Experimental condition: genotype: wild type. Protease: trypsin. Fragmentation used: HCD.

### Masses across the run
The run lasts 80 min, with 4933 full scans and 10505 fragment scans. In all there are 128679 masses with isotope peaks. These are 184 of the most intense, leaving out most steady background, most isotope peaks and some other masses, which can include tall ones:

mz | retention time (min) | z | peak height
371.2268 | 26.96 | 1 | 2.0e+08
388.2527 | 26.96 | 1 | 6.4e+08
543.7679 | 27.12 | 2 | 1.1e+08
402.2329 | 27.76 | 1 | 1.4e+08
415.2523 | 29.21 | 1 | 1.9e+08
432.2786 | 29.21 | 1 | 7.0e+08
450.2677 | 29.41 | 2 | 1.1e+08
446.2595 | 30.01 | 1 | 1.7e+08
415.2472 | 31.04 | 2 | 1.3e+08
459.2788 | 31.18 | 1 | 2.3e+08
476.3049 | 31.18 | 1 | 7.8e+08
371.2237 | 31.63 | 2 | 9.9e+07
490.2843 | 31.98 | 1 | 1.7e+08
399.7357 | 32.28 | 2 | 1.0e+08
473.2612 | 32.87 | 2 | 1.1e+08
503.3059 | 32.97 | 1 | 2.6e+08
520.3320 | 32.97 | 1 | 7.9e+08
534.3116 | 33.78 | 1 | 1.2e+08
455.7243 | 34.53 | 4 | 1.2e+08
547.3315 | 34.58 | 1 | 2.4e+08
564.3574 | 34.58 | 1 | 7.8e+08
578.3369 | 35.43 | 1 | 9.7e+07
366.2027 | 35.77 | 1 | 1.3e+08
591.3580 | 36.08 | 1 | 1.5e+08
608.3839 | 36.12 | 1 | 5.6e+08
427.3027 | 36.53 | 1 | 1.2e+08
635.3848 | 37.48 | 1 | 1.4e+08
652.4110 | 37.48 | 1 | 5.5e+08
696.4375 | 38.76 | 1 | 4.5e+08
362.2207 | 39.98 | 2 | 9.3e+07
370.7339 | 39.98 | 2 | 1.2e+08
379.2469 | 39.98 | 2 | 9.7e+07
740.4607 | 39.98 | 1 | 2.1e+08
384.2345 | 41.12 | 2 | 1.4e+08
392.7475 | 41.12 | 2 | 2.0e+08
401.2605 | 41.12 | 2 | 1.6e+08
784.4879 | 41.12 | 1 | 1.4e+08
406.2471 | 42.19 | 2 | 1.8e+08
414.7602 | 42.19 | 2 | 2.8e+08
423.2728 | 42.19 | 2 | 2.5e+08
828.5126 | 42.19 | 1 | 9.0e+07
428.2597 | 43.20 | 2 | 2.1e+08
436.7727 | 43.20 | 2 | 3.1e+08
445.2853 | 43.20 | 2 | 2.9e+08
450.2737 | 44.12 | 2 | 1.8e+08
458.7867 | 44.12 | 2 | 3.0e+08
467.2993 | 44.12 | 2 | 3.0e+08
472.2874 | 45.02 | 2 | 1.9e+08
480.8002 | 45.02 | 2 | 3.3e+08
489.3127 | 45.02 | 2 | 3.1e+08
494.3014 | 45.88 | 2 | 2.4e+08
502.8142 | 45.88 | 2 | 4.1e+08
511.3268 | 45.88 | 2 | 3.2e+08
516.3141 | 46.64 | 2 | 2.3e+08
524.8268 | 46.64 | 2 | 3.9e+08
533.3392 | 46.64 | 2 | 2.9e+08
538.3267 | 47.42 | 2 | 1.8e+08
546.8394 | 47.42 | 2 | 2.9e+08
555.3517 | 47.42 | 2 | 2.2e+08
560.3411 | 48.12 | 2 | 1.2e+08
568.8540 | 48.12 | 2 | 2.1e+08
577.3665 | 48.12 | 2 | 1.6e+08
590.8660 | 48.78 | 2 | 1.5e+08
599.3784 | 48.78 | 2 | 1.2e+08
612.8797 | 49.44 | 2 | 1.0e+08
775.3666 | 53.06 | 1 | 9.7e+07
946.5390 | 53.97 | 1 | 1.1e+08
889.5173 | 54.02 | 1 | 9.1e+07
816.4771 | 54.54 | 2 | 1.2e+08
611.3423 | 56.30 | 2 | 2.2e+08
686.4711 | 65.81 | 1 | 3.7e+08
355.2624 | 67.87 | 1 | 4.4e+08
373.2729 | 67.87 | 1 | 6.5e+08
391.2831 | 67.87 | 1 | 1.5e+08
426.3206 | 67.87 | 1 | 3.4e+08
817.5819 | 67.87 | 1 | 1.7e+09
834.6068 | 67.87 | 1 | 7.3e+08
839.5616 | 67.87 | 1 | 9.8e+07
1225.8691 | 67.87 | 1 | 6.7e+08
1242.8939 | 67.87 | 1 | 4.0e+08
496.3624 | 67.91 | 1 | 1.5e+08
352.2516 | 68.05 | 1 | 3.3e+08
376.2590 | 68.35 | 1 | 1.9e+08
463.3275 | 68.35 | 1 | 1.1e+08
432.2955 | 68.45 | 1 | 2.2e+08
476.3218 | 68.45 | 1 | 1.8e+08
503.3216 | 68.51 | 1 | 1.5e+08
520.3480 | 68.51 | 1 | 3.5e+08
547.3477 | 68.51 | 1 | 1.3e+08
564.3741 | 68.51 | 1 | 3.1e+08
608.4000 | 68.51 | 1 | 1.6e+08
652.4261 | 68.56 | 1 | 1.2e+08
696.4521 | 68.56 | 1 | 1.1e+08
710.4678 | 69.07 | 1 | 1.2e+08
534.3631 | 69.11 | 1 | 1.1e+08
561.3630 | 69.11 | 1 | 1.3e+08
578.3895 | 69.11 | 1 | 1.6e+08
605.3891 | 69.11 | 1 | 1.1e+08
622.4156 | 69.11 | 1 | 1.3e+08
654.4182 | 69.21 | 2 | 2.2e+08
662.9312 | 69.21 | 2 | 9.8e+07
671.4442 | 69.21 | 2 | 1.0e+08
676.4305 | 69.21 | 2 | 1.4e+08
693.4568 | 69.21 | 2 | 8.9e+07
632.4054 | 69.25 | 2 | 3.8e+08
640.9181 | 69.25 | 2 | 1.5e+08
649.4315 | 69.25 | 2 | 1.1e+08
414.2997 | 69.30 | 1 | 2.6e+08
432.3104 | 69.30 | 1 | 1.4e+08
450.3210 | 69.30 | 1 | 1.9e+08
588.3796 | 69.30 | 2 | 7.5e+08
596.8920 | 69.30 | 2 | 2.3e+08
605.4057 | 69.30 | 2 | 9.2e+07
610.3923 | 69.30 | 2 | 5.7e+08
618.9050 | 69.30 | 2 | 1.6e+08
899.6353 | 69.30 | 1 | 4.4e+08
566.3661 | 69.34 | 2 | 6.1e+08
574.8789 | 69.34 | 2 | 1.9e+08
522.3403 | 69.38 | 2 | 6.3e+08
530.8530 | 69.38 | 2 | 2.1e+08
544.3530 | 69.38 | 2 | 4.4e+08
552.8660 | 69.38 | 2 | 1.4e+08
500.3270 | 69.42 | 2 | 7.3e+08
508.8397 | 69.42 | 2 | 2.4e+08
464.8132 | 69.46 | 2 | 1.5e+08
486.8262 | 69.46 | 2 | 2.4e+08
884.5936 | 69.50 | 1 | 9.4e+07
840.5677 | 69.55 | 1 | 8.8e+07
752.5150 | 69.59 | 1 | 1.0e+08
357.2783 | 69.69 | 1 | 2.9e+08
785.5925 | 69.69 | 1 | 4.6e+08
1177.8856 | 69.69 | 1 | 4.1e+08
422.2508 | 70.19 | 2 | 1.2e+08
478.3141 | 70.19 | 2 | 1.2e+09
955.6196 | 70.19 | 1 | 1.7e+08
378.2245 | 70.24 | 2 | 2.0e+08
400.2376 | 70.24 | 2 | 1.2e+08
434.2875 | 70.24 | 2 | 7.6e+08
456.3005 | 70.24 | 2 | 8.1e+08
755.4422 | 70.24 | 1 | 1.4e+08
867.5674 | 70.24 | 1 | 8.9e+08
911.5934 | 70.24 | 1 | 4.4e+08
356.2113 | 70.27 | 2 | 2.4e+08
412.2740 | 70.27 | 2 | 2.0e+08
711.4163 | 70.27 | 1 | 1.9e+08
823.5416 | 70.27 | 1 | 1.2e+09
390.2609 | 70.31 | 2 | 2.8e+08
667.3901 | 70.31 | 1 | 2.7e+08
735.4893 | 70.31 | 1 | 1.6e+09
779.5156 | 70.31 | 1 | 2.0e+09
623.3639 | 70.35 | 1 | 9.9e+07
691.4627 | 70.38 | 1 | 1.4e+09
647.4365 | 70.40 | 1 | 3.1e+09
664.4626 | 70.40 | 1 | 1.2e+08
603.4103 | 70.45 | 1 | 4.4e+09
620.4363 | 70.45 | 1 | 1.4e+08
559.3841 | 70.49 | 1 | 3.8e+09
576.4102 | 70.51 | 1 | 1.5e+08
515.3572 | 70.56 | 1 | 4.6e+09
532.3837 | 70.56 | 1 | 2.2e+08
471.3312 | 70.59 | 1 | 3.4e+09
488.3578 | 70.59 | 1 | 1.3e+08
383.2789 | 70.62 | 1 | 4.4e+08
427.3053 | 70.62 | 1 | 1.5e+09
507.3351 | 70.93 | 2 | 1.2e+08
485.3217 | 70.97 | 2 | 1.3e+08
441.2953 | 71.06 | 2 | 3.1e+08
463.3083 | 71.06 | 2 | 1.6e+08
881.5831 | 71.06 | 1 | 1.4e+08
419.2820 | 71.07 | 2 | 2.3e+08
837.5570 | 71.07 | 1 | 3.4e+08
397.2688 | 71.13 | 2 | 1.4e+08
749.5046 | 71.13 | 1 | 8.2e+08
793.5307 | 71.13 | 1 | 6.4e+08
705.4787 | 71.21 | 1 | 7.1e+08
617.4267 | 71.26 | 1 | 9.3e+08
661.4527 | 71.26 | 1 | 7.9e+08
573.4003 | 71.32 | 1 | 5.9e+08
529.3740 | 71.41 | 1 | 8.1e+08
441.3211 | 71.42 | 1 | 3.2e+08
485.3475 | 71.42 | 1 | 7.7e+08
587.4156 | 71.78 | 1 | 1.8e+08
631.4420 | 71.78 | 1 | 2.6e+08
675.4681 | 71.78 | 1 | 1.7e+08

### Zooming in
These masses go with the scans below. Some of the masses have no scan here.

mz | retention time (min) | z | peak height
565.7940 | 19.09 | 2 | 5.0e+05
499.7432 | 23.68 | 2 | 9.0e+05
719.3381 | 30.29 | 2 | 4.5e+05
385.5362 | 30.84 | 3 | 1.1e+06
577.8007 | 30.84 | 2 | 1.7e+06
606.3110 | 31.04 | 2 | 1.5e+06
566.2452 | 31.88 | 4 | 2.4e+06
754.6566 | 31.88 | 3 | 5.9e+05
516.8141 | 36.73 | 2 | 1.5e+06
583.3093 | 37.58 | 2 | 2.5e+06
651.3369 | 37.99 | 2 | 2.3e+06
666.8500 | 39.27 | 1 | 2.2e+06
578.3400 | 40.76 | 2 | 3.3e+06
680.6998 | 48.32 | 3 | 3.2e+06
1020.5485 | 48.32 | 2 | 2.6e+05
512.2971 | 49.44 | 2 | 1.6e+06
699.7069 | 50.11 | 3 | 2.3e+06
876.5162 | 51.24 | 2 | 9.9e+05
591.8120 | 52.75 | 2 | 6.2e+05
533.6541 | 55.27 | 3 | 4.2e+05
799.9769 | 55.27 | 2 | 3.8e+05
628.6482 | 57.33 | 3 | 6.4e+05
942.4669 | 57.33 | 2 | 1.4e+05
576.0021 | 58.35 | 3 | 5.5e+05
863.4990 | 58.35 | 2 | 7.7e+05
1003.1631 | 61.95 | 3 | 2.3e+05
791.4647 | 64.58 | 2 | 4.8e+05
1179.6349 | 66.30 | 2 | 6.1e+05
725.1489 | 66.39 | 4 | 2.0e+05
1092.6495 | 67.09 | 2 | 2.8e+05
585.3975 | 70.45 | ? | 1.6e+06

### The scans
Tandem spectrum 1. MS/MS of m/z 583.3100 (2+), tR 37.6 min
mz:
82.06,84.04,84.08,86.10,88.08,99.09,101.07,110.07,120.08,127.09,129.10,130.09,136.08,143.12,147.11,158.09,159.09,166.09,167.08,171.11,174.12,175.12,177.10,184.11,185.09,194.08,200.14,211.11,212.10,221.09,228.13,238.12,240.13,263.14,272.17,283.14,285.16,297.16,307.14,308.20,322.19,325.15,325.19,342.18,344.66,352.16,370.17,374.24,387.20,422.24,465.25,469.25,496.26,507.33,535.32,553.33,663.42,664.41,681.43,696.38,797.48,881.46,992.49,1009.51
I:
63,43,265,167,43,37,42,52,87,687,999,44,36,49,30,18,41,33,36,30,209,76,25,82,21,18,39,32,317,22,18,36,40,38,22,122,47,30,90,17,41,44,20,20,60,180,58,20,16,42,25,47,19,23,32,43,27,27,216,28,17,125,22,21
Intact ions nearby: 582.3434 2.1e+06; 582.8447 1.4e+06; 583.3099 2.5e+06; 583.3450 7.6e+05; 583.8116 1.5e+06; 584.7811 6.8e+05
Rank 1: [Carbamidomethyl]-VQGQNLFFR
Confidence: 75%
Lower-ranked matches: other (prob. 25%)
Marked peaks:
  84.04 immonium Q-NH3
  86.10 immonium L/I
  101.07 immonium Q
  120.08 immonium F
  129.10 a1
  158.09 y1-NH3
  175.12 y1
  285.16 b2
  322.19 y2
  325.15 b3-NH3
  342.18 b3
  469.25 y3
  696.38 y5
  881.46 y7
  992.49 y8-NH3
  1009.51 y8

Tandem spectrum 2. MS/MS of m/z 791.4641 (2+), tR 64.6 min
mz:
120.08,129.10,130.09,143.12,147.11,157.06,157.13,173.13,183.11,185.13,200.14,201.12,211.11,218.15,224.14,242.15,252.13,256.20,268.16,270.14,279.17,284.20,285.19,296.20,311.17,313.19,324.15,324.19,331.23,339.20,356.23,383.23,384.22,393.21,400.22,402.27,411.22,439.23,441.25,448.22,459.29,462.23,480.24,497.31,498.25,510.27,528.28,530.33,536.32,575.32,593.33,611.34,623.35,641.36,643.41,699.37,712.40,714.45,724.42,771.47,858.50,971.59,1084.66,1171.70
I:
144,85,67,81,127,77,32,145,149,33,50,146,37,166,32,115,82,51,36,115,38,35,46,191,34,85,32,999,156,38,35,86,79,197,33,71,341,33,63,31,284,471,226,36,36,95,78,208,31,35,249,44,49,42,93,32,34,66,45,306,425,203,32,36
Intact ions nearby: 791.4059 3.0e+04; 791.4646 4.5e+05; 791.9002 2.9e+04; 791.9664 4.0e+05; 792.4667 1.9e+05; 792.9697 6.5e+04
Rank 1: [Gln->pyro-Glu]-QVLSSLLSGALAGALAK
Confidence: 99%
Marked peaks:
  129.10 y1-H2O
  130.09 y1-NH3
  147.11 y1
  157.13 int(AL-CO)
  183.11 a2
  185.13 int(AL)
  200.14 y2-H2O
  201.12 y2-NH3
  211.11 b2
  218.15 y2
  242.15 int(GAL)
  296.20 a3
  313.19 int(GALA)
  324.19 b3
  331.23 y3
  383.23 a4
  393.21 b4-H2O
  402.27 y4
  411.22 b4
  459.29 y5
  480.24 b5-H2O
  498.25 b5
  530.33 y6
  593.33 b6-H2O
  611.34 b6
  643.41 y7
  714.45 y8
  724.42 b7
  771.47 y9
  858.50 y10
  971.59 y11
  1171.70 y13

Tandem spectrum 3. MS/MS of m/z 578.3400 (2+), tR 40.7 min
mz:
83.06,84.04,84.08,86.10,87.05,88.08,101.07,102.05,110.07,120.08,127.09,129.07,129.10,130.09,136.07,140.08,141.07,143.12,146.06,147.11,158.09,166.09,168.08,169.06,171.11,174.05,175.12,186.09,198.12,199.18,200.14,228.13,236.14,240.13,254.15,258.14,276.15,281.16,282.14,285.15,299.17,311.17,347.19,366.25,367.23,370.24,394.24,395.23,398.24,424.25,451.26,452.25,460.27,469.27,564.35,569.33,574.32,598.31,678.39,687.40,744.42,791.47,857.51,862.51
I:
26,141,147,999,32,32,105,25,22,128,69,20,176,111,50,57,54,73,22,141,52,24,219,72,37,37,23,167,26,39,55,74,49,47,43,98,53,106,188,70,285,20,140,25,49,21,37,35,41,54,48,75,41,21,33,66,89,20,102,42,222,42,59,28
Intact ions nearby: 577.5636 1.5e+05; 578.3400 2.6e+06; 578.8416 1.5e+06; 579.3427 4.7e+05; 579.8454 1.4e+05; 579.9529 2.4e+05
Rank 1: QGLLGINIAEK
Confidence: 99%
Marked peaks:
  84.04 immonium E-H2O
  84.08 immonium K-NH3
  86.10 immonium L/I
  87.05 immonium N
  101.07 a1
  102.05 immonium E
  129.10 y1-H2O
  130.09 y1-NH3
  143.12 int(GL-CO)
  147.11 y1
  158.09 a2
  168.08 b2-H2O
  169.06 b2-NH3
  171.11 int(GL)
  186.09 b2
  200.14 int(IN-CO)
  228.13 int(IN)
  258.14 y2-H2O
  276.15 y2
  281.16 b3-H2O
  282.14 b3-NH3
  285.15 int(GIN)
  299.17 b3
  347.19 y3
  394.24 b4-H2O
  395.23 b4-NH3
  398.24 int(LGIN)
  451.26 b5-H2O
  452.25 b5-NH3
  460.27 y4
  469.27 b5
  564.35 b6-H2O
  569.33 prec-H2O++
  574.32 y5
  678.39 b7-H2O
  687.40 y6
  744.42 y7
  791.47 b8-H2O
  857.51 y8
  862.51 b9-H2O

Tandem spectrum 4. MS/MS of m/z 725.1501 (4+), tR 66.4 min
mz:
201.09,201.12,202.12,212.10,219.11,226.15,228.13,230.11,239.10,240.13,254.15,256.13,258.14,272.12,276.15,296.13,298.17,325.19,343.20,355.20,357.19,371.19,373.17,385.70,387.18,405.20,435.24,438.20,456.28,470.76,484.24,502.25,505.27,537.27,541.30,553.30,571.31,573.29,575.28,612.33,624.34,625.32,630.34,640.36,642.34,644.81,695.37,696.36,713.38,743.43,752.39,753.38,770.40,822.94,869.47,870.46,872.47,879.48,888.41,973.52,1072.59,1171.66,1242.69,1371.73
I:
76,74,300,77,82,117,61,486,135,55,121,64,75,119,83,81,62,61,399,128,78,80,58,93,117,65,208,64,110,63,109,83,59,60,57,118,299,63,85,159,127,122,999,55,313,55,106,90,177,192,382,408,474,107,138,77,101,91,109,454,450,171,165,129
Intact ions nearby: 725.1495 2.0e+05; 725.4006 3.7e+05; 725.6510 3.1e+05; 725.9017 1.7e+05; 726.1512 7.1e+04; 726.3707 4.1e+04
Rank 1: [Carbamidomethyl]-TALLDAAGVASLLTTAEAVVTEIPKEEK
Confidence: 75%
Lower-ranked matches: other (prob. 25%)
Marked peaks:
  201.09 int(AE)
  201.12 int(SL)
  202.12 a2
  212.10 b2-H2O
  226.15 int(PK)
  228.13 int(AGV)
  230.11 b2
  258.14 y2-H2O
  272.12 int(AEA)
  276.15 y2
  325.19 b3-H2O
  343.20 b3
  355.20 int(PKE)
  371.19 int(LDAA)
  373.17 int(TAEA)
  387.18 y3-H2O
  405.20 y3
  456.28 b4
  553.30 b5-H2O
  571.31 b5
  612.33 y5-H2O
  624.34 b6-H2O
  630.34 y5
  642.34 b6
  695.37 b7-H2O
  713.38 b7
  743.43 y6
  752.39 b8-H2O
  770.40 b8
  822.94 y15++
  869.47 b9
  872.47 y7
  879.48 y16++
  973.52 y8
  1072.59 y9
  1171.66 y10
  1242.69 y11
  1371.73 y12

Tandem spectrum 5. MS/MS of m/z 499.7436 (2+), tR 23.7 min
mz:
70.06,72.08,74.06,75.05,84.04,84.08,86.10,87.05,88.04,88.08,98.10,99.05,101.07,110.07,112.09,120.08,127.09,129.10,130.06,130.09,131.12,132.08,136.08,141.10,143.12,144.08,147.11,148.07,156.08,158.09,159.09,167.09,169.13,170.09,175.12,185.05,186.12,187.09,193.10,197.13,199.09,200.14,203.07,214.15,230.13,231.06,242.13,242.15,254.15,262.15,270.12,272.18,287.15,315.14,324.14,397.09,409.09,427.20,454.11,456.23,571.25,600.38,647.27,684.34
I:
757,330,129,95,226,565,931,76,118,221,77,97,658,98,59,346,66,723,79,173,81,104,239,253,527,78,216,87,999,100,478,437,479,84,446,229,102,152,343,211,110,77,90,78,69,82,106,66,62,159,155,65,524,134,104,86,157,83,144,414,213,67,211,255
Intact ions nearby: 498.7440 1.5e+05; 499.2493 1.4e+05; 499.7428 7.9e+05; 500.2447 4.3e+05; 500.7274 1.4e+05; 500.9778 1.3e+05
Rank 1: unknown

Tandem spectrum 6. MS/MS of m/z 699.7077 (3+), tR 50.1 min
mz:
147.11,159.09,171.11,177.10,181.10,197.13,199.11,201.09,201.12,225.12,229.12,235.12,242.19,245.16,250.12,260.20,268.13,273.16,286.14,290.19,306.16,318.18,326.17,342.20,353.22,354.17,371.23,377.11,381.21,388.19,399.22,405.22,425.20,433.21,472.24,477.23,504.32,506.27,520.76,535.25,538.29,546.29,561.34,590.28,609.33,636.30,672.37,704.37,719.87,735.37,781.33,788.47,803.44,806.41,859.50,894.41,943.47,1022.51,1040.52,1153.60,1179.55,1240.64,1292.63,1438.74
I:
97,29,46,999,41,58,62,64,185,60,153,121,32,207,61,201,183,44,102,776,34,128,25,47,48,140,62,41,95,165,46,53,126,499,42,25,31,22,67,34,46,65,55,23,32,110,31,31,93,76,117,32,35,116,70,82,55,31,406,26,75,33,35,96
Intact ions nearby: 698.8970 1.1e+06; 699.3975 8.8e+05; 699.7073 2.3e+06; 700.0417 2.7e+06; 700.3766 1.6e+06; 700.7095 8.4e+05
Rank 1: [Carbamidomethyl]-FIDLLPTSLPHAVTC[Carbamidomethyl]DIK
Confidence: 75%
Lower-ranked matches: other (prob. 25%)
Marked peaks:
  147.11 y1
  171.11 int(AV)
  177.10 a1
  181.10 int(PT-H2O)
  199.11 int(PT)
  201.12 int(SL)
  229.12 int(ID)
  235.12 int(PH)
  242.19 y2-H2O
  260.20 y2
  268.13 y4++
  286.14 int(PTS)
  290.19 a2
  306.16 int(PHA)
  318.18 b2
  342.20 int(IDL)
  377.11 int(TC[Carbamidomethyl]D)
  399.22 int(LPTS)
  405.22 int(PHAV)
  433.21 b3
  506.27 int(PHAVT)
  520.76 y9++
  535.25 y4
  546.29 b4
  636.30 y5
  719.87 y13++
  735.37 y6
  806.41 y7
  943.47 y8
  1022.51 y9-H2O
  1040.52 y9
  1153.60 y10
  1240.64 y11
  1438.74 y13

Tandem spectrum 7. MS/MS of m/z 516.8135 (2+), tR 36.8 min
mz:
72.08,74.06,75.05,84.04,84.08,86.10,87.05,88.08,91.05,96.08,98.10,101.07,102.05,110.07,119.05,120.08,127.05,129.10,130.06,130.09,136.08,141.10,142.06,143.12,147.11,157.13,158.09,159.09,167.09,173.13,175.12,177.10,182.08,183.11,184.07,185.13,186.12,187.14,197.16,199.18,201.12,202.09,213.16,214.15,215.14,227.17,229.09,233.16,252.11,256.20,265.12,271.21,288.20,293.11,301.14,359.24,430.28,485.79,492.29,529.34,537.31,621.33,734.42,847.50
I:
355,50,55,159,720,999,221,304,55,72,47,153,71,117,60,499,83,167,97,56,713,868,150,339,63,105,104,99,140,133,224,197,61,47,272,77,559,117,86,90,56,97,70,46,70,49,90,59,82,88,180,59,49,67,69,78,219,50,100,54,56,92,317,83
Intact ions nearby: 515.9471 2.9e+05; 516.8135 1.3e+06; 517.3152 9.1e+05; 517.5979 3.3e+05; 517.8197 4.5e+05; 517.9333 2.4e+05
Rank 1: [Carbamidomethyl]-KILEFLGR
Confidence: 50%
Lower-ranked matches: K[Carbamidomethyl]ILEFLGR (prob. 20%); [Carbamidomethyl]-KILEFIGR (prob. 5%); [Carbamidomethyl]-KLLEFLGR (prob. 5%)
Marked peaks, assuming the first:
  84.04 immonium E-H2O
  84.08 immonium K-NH3
  86.10 immonium L/I
  102.05 immonium E
  120.08 immonium F
  158.09 y1-NH3
  175.12 y1
  186.12 b1
  271.21 a2
  492.29 y4
  621.33 y5
  734.42 y6
  847.50 y7

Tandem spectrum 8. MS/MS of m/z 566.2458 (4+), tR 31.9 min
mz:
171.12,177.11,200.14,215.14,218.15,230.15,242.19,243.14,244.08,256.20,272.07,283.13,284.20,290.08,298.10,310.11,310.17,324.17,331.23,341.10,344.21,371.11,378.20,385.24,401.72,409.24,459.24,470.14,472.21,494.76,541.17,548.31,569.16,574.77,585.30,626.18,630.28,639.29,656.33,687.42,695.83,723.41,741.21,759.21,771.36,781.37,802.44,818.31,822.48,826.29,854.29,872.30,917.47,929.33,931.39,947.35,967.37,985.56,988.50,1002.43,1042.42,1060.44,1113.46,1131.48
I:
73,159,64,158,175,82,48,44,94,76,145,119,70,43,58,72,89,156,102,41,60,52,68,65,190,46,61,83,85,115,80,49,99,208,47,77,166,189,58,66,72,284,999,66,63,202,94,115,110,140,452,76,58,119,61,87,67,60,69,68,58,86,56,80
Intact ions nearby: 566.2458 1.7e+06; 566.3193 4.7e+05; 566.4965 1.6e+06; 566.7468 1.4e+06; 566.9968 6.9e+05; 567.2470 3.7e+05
Rank 1: EC[Carbamidomethyl]C[Carbamidomethyl]HGDLLEC[Carbamidomethyl]ADDRAELAK
Confidence: 99%
Marked peaks:
  272.07 b2-H2O
  290.08 b2
  298.10 int(C[Carbamidomethyl]H)
  310.11 int(HGD)
  331.23 y3
  344.21 y6++
  371.11 b6-H2O++
  401.72 y7++
  459.24 y8++
  470.14 int(C[Carbamidomethyl]HGD)
  472.21 int(DRAE)
  494.76 y9++
  569.16 b4-H2O
  574.77 y10++
  626.18 b5-H2O
  630.28 y11-H2O++
  639.29 y11++
  687.42 y6
  695.83 y12++
  741.21 b6-H2O
  759.21 b6
  802.44 y7
  854.29 b7-H2O
  872.30 b7
  917.47 y8
  967.37 b8-H2O
  988.50 y9
  1131.48 prec++

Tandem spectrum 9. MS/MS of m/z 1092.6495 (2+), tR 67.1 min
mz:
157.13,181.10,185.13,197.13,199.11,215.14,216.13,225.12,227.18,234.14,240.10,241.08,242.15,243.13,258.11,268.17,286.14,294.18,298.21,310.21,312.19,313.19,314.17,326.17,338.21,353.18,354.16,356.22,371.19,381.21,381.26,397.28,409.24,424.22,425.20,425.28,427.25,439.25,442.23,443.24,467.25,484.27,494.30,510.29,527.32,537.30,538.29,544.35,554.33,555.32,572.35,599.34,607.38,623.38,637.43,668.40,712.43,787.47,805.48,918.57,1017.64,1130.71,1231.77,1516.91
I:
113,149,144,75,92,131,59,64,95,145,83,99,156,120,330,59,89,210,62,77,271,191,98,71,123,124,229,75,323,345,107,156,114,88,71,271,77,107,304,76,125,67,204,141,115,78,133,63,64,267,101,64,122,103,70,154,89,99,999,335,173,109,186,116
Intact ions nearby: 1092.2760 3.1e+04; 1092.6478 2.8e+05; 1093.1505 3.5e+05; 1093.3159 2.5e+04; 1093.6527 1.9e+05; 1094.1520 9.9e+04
Rank 1: ALQELLGDITLVIPTLIFSK
Confidence: 99%
Marked peaks:
  157.13 a2
  181.10 int(PT-H2O)
  185.13 b2
  197.13 int(IT-H2O)
  199.11 int(PT)
  215.14 int(IT)
  216.13 y2-H2O
  225.12 int(EL-H2O)
  227.18 int(LL)
  234.14 y2
  240.10 int(QE-H2O)
  242.15 int(LQ)
  243.13 int(EL)
  258.11 int(QE)
  286.14 int(LGD)
  294.18 int(IPT-H2O)
  310.21 int(VIP)
  312.19 int(IPT)
  313.19 b3
  338.21 int(ELL-H2O)
  353.18 int(LQE-H2O)
  356.22 int(ELL)
  371.19 int(LQE)
  381.21 y3
  424.22 b4-H2O
  425.20 b4-NH3
  425.28 int(IPTL)
  442.23 b4
  484.27 int(LQEL)
  494.30 y4
  527.32 a5
  537.30 b5-H2O
  538.29 b5-NH3
  555.32 b5
  572.35 int(PTLIF)
  607.38 y5
  668.40 b6
  787.47 y7-H2O
  805.48 y7
  918.57 y8
  1017.64 y9
  1130.71 y10
  1231.77 y11
  1516.91 y14

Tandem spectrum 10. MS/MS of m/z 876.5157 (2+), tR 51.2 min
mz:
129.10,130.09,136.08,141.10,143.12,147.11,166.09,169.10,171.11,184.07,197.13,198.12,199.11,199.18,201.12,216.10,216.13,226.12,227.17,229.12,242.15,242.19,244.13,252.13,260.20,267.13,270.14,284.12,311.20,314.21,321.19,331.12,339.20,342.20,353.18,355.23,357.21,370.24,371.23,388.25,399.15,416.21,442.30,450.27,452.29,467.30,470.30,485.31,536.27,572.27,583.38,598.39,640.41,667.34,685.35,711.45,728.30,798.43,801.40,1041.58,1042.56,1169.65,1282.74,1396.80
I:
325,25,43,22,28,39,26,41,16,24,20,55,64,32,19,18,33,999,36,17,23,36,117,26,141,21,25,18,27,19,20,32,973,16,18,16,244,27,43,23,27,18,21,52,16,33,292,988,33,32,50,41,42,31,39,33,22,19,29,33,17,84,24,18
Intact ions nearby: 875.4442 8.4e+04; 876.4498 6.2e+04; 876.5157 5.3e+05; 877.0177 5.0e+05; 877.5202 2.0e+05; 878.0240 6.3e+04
Rank 1: [Carbamidomethyl]-VSILIGASQDLIPQLK
Confidence: 75%
Lower-ranked matches: other (prob. 25%)
Marked peaks:
  129.10 a1
  130.09 y1-NH3
  143.12 int(IG-CO)
  147.11 y1
  171.11 int(IG)
  199.18 int(IL-CO)
  201.12 int(SI)
  216.10 int(SQ)
  216.13 a2
  226.12 b2-H2O
  227.17 int(IL)
  229.12 int(DL)
  242.15 int(QL)
  242.19 y2-H2O
  244.13 b2
  260.20 y2
  314.21 int(SIL)
  331.12 int(SQD)
  339.20 b3-H2O
  342.20 int(DLI)
  355.23 int(LIGA)
  357.21 b3
  370.24 y3-H2O
  371.23 y3-NH3
  388.25 y3
  442.30 a4
  452.29 b4-H2O
  467.30 y4-H2O
  470.30 b4
  485.31 y4
  583.38 b5
  598.39 y5
  1041.58 y9
  1169.65 y11

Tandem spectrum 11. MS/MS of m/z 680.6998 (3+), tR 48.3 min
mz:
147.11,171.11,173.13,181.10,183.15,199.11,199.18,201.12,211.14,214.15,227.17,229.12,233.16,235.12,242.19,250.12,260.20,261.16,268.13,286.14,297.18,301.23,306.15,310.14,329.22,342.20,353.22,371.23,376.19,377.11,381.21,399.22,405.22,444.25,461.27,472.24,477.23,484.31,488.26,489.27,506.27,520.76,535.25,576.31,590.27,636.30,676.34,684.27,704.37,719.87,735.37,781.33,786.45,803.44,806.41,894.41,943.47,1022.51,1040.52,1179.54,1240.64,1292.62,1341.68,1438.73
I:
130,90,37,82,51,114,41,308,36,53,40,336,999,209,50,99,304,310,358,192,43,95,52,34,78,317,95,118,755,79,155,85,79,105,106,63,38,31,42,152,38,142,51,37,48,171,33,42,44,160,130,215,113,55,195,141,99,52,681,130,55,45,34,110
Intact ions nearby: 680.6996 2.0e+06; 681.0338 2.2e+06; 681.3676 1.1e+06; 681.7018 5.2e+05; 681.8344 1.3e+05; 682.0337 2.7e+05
Rank 1: FIDLLPTSLPHAVTC[Carbamidomethyl]DIK
Confidence: 99%
Marked peaks:
  147.11 y1
  171.11 int(AV)
  173.13 int(SL-CO)
  181.10 int(PT-H2O)
  183.15 int(LP-CO)
  199.11 int(PT)
  199.18 int(LL-CO)
  201.12 int(SL)
  211.14 int(LP)
  227.17 int(LL)
  229.12 int(ID)
  233.16 a2
  235.12 int(PH)
  242.19 y2-H2O
  260.20 y2
  261.16 b2
  268.13 y4++
  286.14 int(PTS)
  306.15 int(PHA)
  310.14 y5-NH3++
  342.20 int(IDL)
  376.19 b3
  377.11 int(TC[Carbamidomethyl]D)
  399.22 int(LPTS)
  405.22 int(PHAV)
  461.27 a4
  472.24 y8++
  489.27 b4
  506.27 int(PHAVT)
  520.76 y9++
  535.25 y4
  636.30 y5
  719.87 y13++
  735.37 y6
  806.41 y7
  943.47 y8
  1022.51 y9-H2O
  1040.52 y9
  1240.64 y11
  1341.68 y12
  1438.73 y13

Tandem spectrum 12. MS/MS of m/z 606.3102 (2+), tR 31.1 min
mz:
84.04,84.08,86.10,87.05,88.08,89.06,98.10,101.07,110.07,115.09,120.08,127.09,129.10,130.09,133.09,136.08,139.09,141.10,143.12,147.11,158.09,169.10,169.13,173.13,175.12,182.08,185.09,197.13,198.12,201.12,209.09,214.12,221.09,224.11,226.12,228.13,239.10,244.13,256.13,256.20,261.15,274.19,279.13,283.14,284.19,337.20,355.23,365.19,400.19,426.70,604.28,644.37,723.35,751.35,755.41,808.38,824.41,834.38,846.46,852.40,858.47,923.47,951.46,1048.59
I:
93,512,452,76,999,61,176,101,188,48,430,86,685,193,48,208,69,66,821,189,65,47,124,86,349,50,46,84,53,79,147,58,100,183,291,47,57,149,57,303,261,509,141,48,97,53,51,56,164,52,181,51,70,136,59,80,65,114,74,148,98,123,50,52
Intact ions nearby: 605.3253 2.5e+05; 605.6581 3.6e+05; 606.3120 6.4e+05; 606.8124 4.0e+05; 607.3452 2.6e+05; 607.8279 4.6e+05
Rank 1: [Carbamidomethyl]-RADFGFTVNK
Confidence: 55%
Lower-ranked matches: RAD[Carbamidomethyl]FGFTVNK (prob. 5%); other (prob. 40%)
Same sequence; the site is what is uncertain.
Marked peaks, assuming the first:
  84.08 immonium K-NH3
  87.05 immonium N
  120.08 immonium F
  129.10 y1-H2O
  130.09 y1-NH3
  147.11 y1
  244.13 y2-NH3
  261.15 y2
  400.19 b3
  426.70 b7++
  604.28 b5
  723.35 a6
  751.35 b6
  824.41 a7
  834.38 b7-H2O
  852.40 b7
  923.47 a8
  951.46 b8

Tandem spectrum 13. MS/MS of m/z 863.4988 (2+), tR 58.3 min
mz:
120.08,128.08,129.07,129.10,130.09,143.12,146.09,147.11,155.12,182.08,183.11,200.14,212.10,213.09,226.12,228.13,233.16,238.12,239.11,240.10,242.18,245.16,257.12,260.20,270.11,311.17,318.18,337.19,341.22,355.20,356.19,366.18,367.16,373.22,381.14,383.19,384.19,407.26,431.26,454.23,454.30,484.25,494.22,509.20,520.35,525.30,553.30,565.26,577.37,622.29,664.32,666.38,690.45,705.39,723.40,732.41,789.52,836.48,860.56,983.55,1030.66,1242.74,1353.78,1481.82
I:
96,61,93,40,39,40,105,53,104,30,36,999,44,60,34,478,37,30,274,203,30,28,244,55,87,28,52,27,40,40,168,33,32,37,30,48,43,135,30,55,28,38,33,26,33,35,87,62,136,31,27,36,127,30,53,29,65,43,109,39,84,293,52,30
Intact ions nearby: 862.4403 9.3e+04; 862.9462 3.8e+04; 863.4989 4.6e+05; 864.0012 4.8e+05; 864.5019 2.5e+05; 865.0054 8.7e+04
Rank 1: [Carbamidomethyl]-AVQQPDGLAVLGIFLK
Confidence: 90%
Marked peaks:
  120.08 immonium F
  129.07 b1
  129.10 y1-H2O
  130.09 y1-NH3
  147.11 y1
  200.14 a2
  213.09 int(PD)
  226.12 int(QP)
  228.13 b2
  242.18 y2-H2O
  257.12 int(QQ)
  260.20 y2
  270.11 int(PDG)
  318.18 int(GIF)
  341.22 int(GLAV)
  356.19 b3
  383.19 int(PDGL)
  407.26 y3
  431.26 int(LGIF)
  454.23 int(PDGLA)
  484.25 b4
  520.35 y4
  553.30 int(PDGLAV)
  577.37 y5
  690.45 y6
  789.52 y7
  860.56 y8
  1030.66 y10
  1242.74 y12
  1353.78 y13-NH3
  1481.82 y14-NH3

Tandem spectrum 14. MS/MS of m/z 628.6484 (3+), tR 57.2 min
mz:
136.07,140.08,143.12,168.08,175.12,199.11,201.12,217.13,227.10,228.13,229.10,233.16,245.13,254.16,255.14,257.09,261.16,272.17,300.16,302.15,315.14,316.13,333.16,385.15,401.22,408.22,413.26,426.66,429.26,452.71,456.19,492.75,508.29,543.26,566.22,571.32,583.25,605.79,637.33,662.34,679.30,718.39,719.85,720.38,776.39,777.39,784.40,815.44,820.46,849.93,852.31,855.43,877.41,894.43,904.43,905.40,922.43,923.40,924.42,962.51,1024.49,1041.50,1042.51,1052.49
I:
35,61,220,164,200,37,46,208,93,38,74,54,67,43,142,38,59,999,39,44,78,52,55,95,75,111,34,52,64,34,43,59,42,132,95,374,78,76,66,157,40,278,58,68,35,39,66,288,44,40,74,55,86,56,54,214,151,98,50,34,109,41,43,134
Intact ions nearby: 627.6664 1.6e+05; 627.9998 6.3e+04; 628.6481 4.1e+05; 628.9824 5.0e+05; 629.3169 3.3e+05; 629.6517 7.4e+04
Rank 1: QGFIDLPEFPFGLEPR plus a sodium ion in place of a proton (+21.982 Da), site not determined
Confidence: 90%
Marked peaks:
  168.08 b2-H2O
  175.12 y1
  199.11 int(PE-CO)
  217.13 int(FP-CO)
  227.10 int(PE)
  245.13 int(FP)
  254.16 y2-H2O
  255.14 y2-NH3
  272.17 y2
  300.16 int(GLE)
  302.15 int(PFG)
  315.14 b3-H2O
  316.13 b3-NH3
  333.16 b3
  401.22 y3
  408.22 y7++
  566.22 b5-NH3
  571.32 y5
  583.25 b5
  718.39 y6
  719.85 y12++
  776.39 y13++
  815.44 y7
  849.93 y14++
  894.43 a8
  905.40 b8-NH3
  922.43 b8
  962.51 y8

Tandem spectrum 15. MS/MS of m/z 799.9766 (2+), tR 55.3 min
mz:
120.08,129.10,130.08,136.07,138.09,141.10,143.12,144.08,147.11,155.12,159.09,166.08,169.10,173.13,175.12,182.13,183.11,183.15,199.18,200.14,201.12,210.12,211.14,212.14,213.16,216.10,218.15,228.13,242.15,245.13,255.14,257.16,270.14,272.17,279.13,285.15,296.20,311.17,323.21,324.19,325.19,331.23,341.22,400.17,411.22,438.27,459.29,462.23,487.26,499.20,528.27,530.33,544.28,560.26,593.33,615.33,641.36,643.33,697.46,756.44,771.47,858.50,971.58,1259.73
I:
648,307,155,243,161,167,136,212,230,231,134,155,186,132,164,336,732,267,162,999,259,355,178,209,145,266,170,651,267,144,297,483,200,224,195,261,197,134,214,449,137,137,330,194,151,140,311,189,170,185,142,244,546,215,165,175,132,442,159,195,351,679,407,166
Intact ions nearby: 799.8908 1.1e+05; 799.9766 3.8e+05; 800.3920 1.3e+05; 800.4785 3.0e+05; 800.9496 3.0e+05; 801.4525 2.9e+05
Relative to scan 2, this peptide measures about 17.02 Da heavier. Recurring here: scan 2's y1, y2, y3, y5, y6, y9, y10 and y11. Shifted by that mass: scan 2's b2 to 228.13, b3 to 341.22.
Rank 1: QVLSSLLSGALAGALAK
Confidence: 99%
Marked peaks:
  129.10 y1-H2O
  130.08 y1-NH3
  147.11 y1
  200.14 a2
  201.12 y2-NH3
  210.12 b2-H2O
  216.10 int(SGA)
  218.15 y2
  228.13 b2
  242.15 int(GAL)
  323.21 b3-H2O
  324.19 b3-NH3
  331.23 y3
  341.22 b3
  411.22 b4-NH3
  459.29 y5
  530.33 y6
  771.47 y9
  858.50 y10
  971.58 y11

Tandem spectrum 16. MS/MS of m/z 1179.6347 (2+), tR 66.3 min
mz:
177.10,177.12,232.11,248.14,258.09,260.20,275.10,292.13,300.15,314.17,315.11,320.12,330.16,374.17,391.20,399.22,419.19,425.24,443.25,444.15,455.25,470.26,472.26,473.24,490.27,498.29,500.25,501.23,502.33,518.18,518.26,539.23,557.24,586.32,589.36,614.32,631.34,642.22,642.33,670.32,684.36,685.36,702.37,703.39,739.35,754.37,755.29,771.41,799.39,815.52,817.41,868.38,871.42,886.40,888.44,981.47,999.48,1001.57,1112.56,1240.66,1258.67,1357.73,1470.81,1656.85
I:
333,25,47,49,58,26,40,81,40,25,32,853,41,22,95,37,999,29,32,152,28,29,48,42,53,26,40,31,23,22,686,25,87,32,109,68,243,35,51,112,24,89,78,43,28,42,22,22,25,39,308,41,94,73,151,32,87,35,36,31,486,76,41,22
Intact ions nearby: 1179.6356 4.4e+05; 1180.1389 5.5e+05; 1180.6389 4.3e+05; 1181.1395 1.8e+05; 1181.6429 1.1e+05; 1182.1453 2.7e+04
Rank 1: [Carbamidomethyl]-FDVVLADALVPC[Carbamidomethyl]GELLSELLK
Confidence: 75%
Lower-ranked matches: other (prob. 25%)
Marked peaks:
  177.10 a1
  258.09 int(PC[Carbamidomethyl])
  260.20 y2
  292.13 a2
  300.15 int(LAD)
  314.17 int(DVV)
  315.11 int(PC[Carbamidomethyl]G)
  320.12 b2
  330.16 int(LSE)
  391.20 a3
  399.22 int(VLAD)
  419.19 b3
  443.25 int(ELLS)
  444.15 int(PC[Carbamidomethyl]GE)
  490.27 a4
  500.25 b4-H2O
  502.33 y4
  518.26 b4
  557.24 int(PC[Carbamidomethyl]GEL)
  589.36 y5
  631.34 b5
  670.32 int(PC[Carbamidomethyl]GELL)
  684.36 b6-H2O
  702.37 b6
  799.39 b7-H2O
  815.52 y7
  817.41 b7
  888.44 b8
  1240.66 y11-H2O
  1258.67 y11
  1357.73 y12
  1470.81 y13
  1656.85 b15

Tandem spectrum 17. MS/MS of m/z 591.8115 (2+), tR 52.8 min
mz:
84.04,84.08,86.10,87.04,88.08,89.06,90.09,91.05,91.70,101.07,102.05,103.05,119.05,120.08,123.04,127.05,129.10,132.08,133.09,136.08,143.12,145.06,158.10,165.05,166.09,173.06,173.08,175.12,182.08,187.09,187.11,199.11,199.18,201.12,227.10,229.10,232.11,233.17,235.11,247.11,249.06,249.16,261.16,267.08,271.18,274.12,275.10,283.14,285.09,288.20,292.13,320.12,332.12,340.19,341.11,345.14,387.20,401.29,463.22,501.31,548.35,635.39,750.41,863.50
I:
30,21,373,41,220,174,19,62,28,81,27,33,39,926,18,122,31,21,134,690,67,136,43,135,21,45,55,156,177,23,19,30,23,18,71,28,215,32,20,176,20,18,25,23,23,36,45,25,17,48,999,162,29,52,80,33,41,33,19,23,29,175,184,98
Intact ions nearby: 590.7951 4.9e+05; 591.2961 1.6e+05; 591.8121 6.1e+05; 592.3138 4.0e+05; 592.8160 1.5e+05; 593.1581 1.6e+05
Rank 1: [Carbamidomethyl]-DFIDSFLIR
Confidence: 45%
Lower-ranked matches: [Carbamidomethyl]-DFIDSFLLR (prob. 45%)
These differ only by I and L, which have the same mass.
Marked peaks, assuming the first:
  86.10 immonium L/I
  120.08 immonium F
  145.06 a1
  173.06 b1
  175.12 y1
  233.17 int(FI-CO)
  235.11 int(SF)
  261.16 int(FI)
  271.18 y2-NH3
  288.20 y2
  292.13 a2
  320.12 b2
  401.29 y3
  463.22 int(FIDS)
  548.35 y4
  635.39 y5
  750.41 y6
  863.50 y7

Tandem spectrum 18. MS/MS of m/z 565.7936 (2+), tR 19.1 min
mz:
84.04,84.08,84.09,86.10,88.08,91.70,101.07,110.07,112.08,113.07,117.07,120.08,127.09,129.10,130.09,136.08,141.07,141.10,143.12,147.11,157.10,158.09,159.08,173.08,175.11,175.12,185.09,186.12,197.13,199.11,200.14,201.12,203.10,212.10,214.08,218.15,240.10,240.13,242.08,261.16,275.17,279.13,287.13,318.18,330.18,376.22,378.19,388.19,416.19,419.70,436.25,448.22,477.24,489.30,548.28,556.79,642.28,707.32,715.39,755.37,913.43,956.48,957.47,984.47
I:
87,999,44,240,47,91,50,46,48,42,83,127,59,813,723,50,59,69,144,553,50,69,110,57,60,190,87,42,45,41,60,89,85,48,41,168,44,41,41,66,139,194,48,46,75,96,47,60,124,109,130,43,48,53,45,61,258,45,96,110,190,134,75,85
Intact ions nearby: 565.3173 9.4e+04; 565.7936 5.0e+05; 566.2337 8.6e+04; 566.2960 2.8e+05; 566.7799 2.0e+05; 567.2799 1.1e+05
Rank 1: QSNPSQLTQK
Confidence: 35%
Lower-ranked matches: other (prob. 65%)
Marked peaks:
  84.04 immonium Q-NH3
  84.08 immonium K-NH3
  86.10 immonium L/I
  101.07 a1
  129.10 y1-H2O
  130.09 y1-NH3
  147.11 y1
  275.17 y2
  376.22 y3
  489.30 y4
  556.79 prec-H2O++
  642.28 b6
  755.37 b7
  956.48 a9
  984.47 b9

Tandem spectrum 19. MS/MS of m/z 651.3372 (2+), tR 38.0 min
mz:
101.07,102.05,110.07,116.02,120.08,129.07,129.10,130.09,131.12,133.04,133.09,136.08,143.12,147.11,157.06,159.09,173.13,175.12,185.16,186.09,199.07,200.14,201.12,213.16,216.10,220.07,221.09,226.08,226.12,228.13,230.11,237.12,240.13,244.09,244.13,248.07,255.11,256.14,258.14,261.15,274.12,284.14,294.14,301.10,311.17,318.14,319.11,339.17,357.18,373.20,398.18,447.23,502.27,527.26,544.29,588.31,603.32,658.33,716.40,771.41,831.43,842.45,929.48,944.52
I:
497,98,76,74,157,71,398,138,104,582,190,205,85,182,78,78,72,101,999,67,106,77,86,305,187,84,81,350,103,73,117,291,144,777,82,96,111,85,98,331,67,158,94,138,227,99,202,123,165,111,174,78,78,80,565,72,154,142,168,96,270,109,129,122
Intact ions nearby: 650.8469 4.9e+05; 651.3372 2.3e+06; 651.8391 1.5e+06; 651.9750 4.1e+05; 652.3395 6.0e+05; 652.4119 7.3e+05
Rank 1: VLC[Carbamidomethyl]SALNPWNK
Confidence: 99%
Marked peaks:
  129.10 y1-H2O
  130.09 y1-NH3
  133.04 immonium C(cam)
  147.11 y1
  159.09 immonium W
  185.16 a2
  213.16 b2
  244.13 y2-NH3
  261.15 y2
  301.10 int(C[Carbamidomethyl]SA-H2O)
  319.11 int(C[Carbamidomethyl]SA)
  398.18 int(NPW)
  447.23 y3
  527.26 y4-NH3
  544.29 y4
  658.33 y5
  771.41 y6
  842.45 y7
  929.48 y8

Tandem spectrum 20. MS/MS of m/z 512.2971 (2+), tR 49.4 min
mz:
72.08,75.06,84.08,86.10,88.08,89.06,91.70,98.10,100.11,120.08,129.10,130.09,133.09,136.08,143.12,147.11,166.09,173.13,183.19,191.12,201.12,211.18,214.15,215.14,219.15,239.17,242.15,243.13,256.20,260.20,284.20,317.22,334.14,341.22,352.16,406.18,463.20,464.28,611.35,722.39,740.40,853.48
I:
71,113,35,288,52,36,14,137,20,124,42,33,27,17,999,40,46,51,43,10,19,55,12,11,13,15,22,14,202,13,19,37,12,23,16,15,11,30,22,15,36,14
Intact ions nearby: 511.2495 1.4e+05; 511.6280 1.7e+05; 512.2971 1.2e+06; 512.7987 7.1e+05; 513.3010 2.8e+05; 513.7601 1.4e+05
Rank 1: [Carbamidomethyl]-ILEFFGLK
Confidence: 75%
Lower-ranked matches: other (prob. 25%)
Marked peaks:
  84.08 immonium K-NH3
  86.10 immonium L/I
  120.08 immonium F
  129.10 y1-H2O
  130.09 y1-NH3
  143.12 a1
  147.11 y1
  215.14 int(LE-CO)
  243.13 int(LE)
  256.20 a2
  260.20 y2
  284.20 b2
  317.22 y3
  352.16 int(FFG)
  464.28 y4
  611.35 y5
  722.39 y6-H2O
  740.40 y6
  853.48 y7

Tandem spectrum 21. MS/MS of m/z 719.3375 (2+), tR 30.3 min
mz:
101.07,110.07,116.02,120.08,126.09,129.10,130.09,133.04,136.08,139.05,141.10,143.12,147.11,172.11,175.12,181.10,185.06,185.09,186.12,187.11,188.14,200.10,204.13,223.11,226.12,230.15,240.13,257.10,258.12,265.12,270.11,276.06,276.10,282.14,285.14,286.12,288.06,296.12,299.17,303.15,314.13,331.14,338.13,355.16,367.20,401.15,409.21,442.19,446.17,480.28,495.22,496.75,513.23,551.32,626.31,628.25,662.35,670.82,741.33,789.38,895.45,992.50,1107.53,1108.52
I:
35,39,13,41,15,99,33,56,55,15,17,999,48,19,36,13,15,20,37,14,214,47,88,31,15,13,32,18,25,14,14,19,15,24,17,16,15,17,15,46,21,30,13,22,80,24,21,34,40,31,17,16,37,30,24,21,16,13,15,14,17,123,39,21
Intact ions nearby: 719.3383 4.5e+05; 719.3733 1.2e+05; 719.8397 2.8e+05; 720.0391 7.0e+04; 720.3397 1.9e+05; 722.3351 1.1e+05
Rank 1: [Carbamidomethyl]-LC[Carbamidomethyl]DPSEQALYGK
Confidence: 90%
Marked peaks:
  101.07 immonium Q
  129.10 y1-H2O
  130.09 y1-NH3
  133.04 immonium C(cam)
  136.08 immonium Y
  143.12 a1
  147.11 y1
  172.11 int(QA-CO)
  185.09 int(PS)
  186.12 y2-H2O
  187.11 y2-NH3
  200.10 int(QA)
  204.13 y2
  276.06 int(C[Carbamidomethyl]D)
  296.12 int(PSE-H2O)
  303.15 a2
  314.13 int(PSE)
  331.14 b2
  367.20 y3
  442.19 int(PSEQ)
  446.17 b3
  480.28 y4
  496.75 y9++
  513.23 int(PSEQA)
  551.32 y5
  626.31 int(PSEQAL)
  662.35 y6-NH3
  895.45 y8
  992.50 y9
  1107.53 y10

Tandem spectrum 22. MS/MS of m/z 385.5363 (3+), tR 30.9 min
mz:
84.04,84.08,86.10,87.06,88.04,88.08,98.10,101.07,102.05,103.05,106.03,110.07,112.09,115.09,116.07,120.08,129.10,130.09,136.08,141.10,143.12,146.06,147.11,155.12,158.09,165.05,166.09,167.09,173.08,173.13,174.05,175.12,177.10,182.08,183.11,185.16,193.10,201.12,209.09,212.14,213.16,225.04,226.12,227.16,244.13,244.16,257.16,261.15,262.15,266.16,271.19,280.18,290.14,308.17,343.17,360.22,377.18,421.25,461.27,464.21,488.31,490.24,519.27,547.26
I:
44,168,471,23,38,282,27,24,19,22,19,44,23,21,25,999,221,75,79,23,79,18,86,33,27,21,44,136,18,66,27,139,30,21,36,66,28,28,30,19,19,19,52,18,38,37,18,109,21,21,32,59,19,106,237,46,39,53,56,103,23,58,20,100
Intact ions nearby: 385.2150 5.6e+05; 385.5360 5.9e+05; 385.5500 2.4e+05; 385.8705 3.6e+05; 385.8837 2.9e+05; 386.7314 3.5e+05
Rank 1: RADFGFTVNK
Confidence: 99%
Marked peaks:
  84.08 immonium K-NH3
  87.06 immonium N
  88.04 immonium D
  112.09 immonium R-NH3
  120.08 immonium F
  129.10 y1-H2O
  130.09 y1-NH3
  147.11 y1
  244.13 y2-NH3
  261.15 y2
  343.17 b3
  360.22 y3
  461.27 y4
  490.24 b4
  519.27 a5
  547.26 b5

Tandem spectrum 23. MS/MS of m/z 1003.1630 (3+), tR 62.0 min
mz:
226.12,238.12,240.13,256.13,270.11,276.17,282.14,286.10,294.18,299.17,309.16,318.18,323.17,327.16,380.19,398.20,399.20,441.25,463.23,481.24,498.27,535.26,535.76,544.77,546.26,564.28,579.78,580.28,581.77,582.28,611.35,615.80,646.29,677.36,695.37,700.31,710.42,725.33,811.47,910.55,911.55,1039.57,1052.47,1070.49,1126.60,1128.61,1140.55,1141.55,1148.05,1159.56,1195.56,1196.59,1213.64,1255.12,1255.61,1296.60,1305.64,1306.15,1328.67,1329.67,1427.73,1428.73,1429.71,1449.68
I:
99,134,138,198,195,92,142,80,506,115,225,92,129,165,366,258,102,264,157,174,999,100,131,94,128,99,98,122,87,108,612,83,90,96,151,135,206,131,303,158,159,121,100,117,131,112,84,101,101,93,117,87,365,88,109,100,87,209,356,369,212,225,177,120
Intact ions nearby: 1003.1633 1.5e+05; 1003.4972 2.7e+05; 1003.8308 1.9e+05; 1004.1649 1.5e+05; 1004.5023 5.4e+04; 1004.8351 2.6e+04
Rank 1: TGPAATTLSDTAAAESLVDSSEVTVIGFFK and a sodium ion in place of a proton (+21.982 Da), position not fixed by the fragments
Confidence: 90%
Marked peaks:
  226.12 int(GPA)
  238.12 b3-H2O
  240.13 int(PAA)
  256.13 b3
  276.17 y2-H2O
  294.18 y2
  299.17 a4
  309.16 b4-H2O
  318.18 int(IGF)
  327.16 b4
  380.19 b5-H2O
  398.20 b5
  441.25 y3
  481.24 b6-H2O
  498.27 y4
  611.35 y5
  695.37 b8-H2O
  710.42 y6
  811.47 y7
  910.55 y8
  911.55 y8 13C
  1039.57 y9
  1126.60 y10
  1140.55 b13-H2O
  1141.55 b13-H2O 13C
  1148.05 y22++
  1213.64 y11
  1255.12 y24++
  1305.64 y25++
  1306.15 y25++ 13C
  1328.67 y12
  1329.67 y12 13C
  1427.73 y13
  1428.73 y13 13C

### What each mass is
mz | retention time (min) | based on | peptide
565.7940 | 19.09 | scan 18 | QSNPSQLTQK (only a guess)
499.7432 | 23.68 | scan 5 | unlabelled
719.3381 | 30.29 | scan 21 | [Carbamidomethyl]-LC[Carbamidomethyl]DPSEQALYGK
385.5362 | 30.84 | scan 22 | RADFGFTVNK
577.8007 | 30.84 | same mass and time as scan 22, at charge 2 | RADFGFTVNK
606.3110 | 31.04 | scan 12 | [Carbamidomethyl]-RADFGFTVNK (uncertain)
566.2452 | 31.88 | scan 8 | EC[Carbamidomethyl]C[Carbamidomethyl]HGDLLEC[Carbamidomethyl]ADDRAELAK
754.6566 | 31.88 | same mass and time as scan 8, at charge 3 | EC[Carbamidomethyl]C[Carbamidomethyl]HGDLLEC[Carbamidomethyl]ADDRAELAK
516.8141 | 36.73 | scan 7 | [Carbamidomethyl]-KILEFLGR (site uncertain)
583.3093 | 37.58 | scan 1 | [Carbamidomethyl]-VQGQNLFFR (uncertain)
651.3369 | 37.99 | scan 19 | VLC[Carbamidomethyl]SALNPWNK
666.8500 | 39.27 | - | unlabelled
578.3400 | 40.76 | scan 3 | QGLLGINIAEK
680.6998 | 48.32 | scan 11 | FIDLLPTSLPHAVTC[Carbamidomethyl]DIK
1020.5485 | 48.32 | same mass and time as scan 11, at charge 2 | FIDLLPTSLPHAVTC[Carbamidomethyl]DIK
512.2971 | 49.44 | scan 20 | [Carbamidomethyl]-ILEFFGLK (uncertain)
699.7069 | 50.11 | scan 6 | [Carbamidomethyl]-FIDLLPTSLPHAVTC[Carbamidomethyl]DIK (uncertain)
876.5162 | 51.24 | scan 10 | [Carbamidomethyl]-VSILIGASQDLIPQLK (uncertain)
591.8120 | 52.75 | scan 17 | [Carbamidomethyl]-DFIDSFLIR (I or L uncertain)
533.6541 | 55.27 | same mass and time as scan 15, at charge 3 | QVLSSLLSGALAGALAK
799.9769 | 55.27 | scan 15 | QVLSSLLSGALAGALAK
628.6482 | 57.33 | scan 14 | QGFIDLPEFPFGLEPR with a sodium ion in place of a proton (+21.982 Da) (unlocalised)
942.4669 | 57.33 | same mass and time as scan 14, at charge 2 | QGFIDLPEFPFGLEPR, carrying a sodium ion in place of a proton (+21.982 Da) at an undetermined site
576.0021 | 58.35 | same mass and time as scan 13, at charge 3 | [Carbamidomethyl]-AVQQPDGLAVLGIFLK
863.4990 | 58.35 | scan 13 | [Carbamidomethyl]-AVQQPDGLAVLGIFLK
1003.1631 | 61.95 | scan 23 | TGPAATTLSDTAAAESLVDSSEVTVIGFFK + a sodium ion in place of a proton (+21.982 Da) (site open)
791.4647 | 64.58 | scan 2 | [Gln->pyro-Glu]-QVLSSLLSGALAGALAK
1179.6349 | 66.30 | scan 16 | [Carbamidomethyl]-FDVVLADALVPC[Carbamidomethyl]GELLSELLK (uncertain)
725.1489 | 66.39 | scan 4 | [Carbamidomethyl]-TALLDAAGVASLLTTAEAVVTEIPKEEK (uncertain)
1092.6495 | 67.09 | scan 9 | ALQELLGDITLVIPTLIFSK
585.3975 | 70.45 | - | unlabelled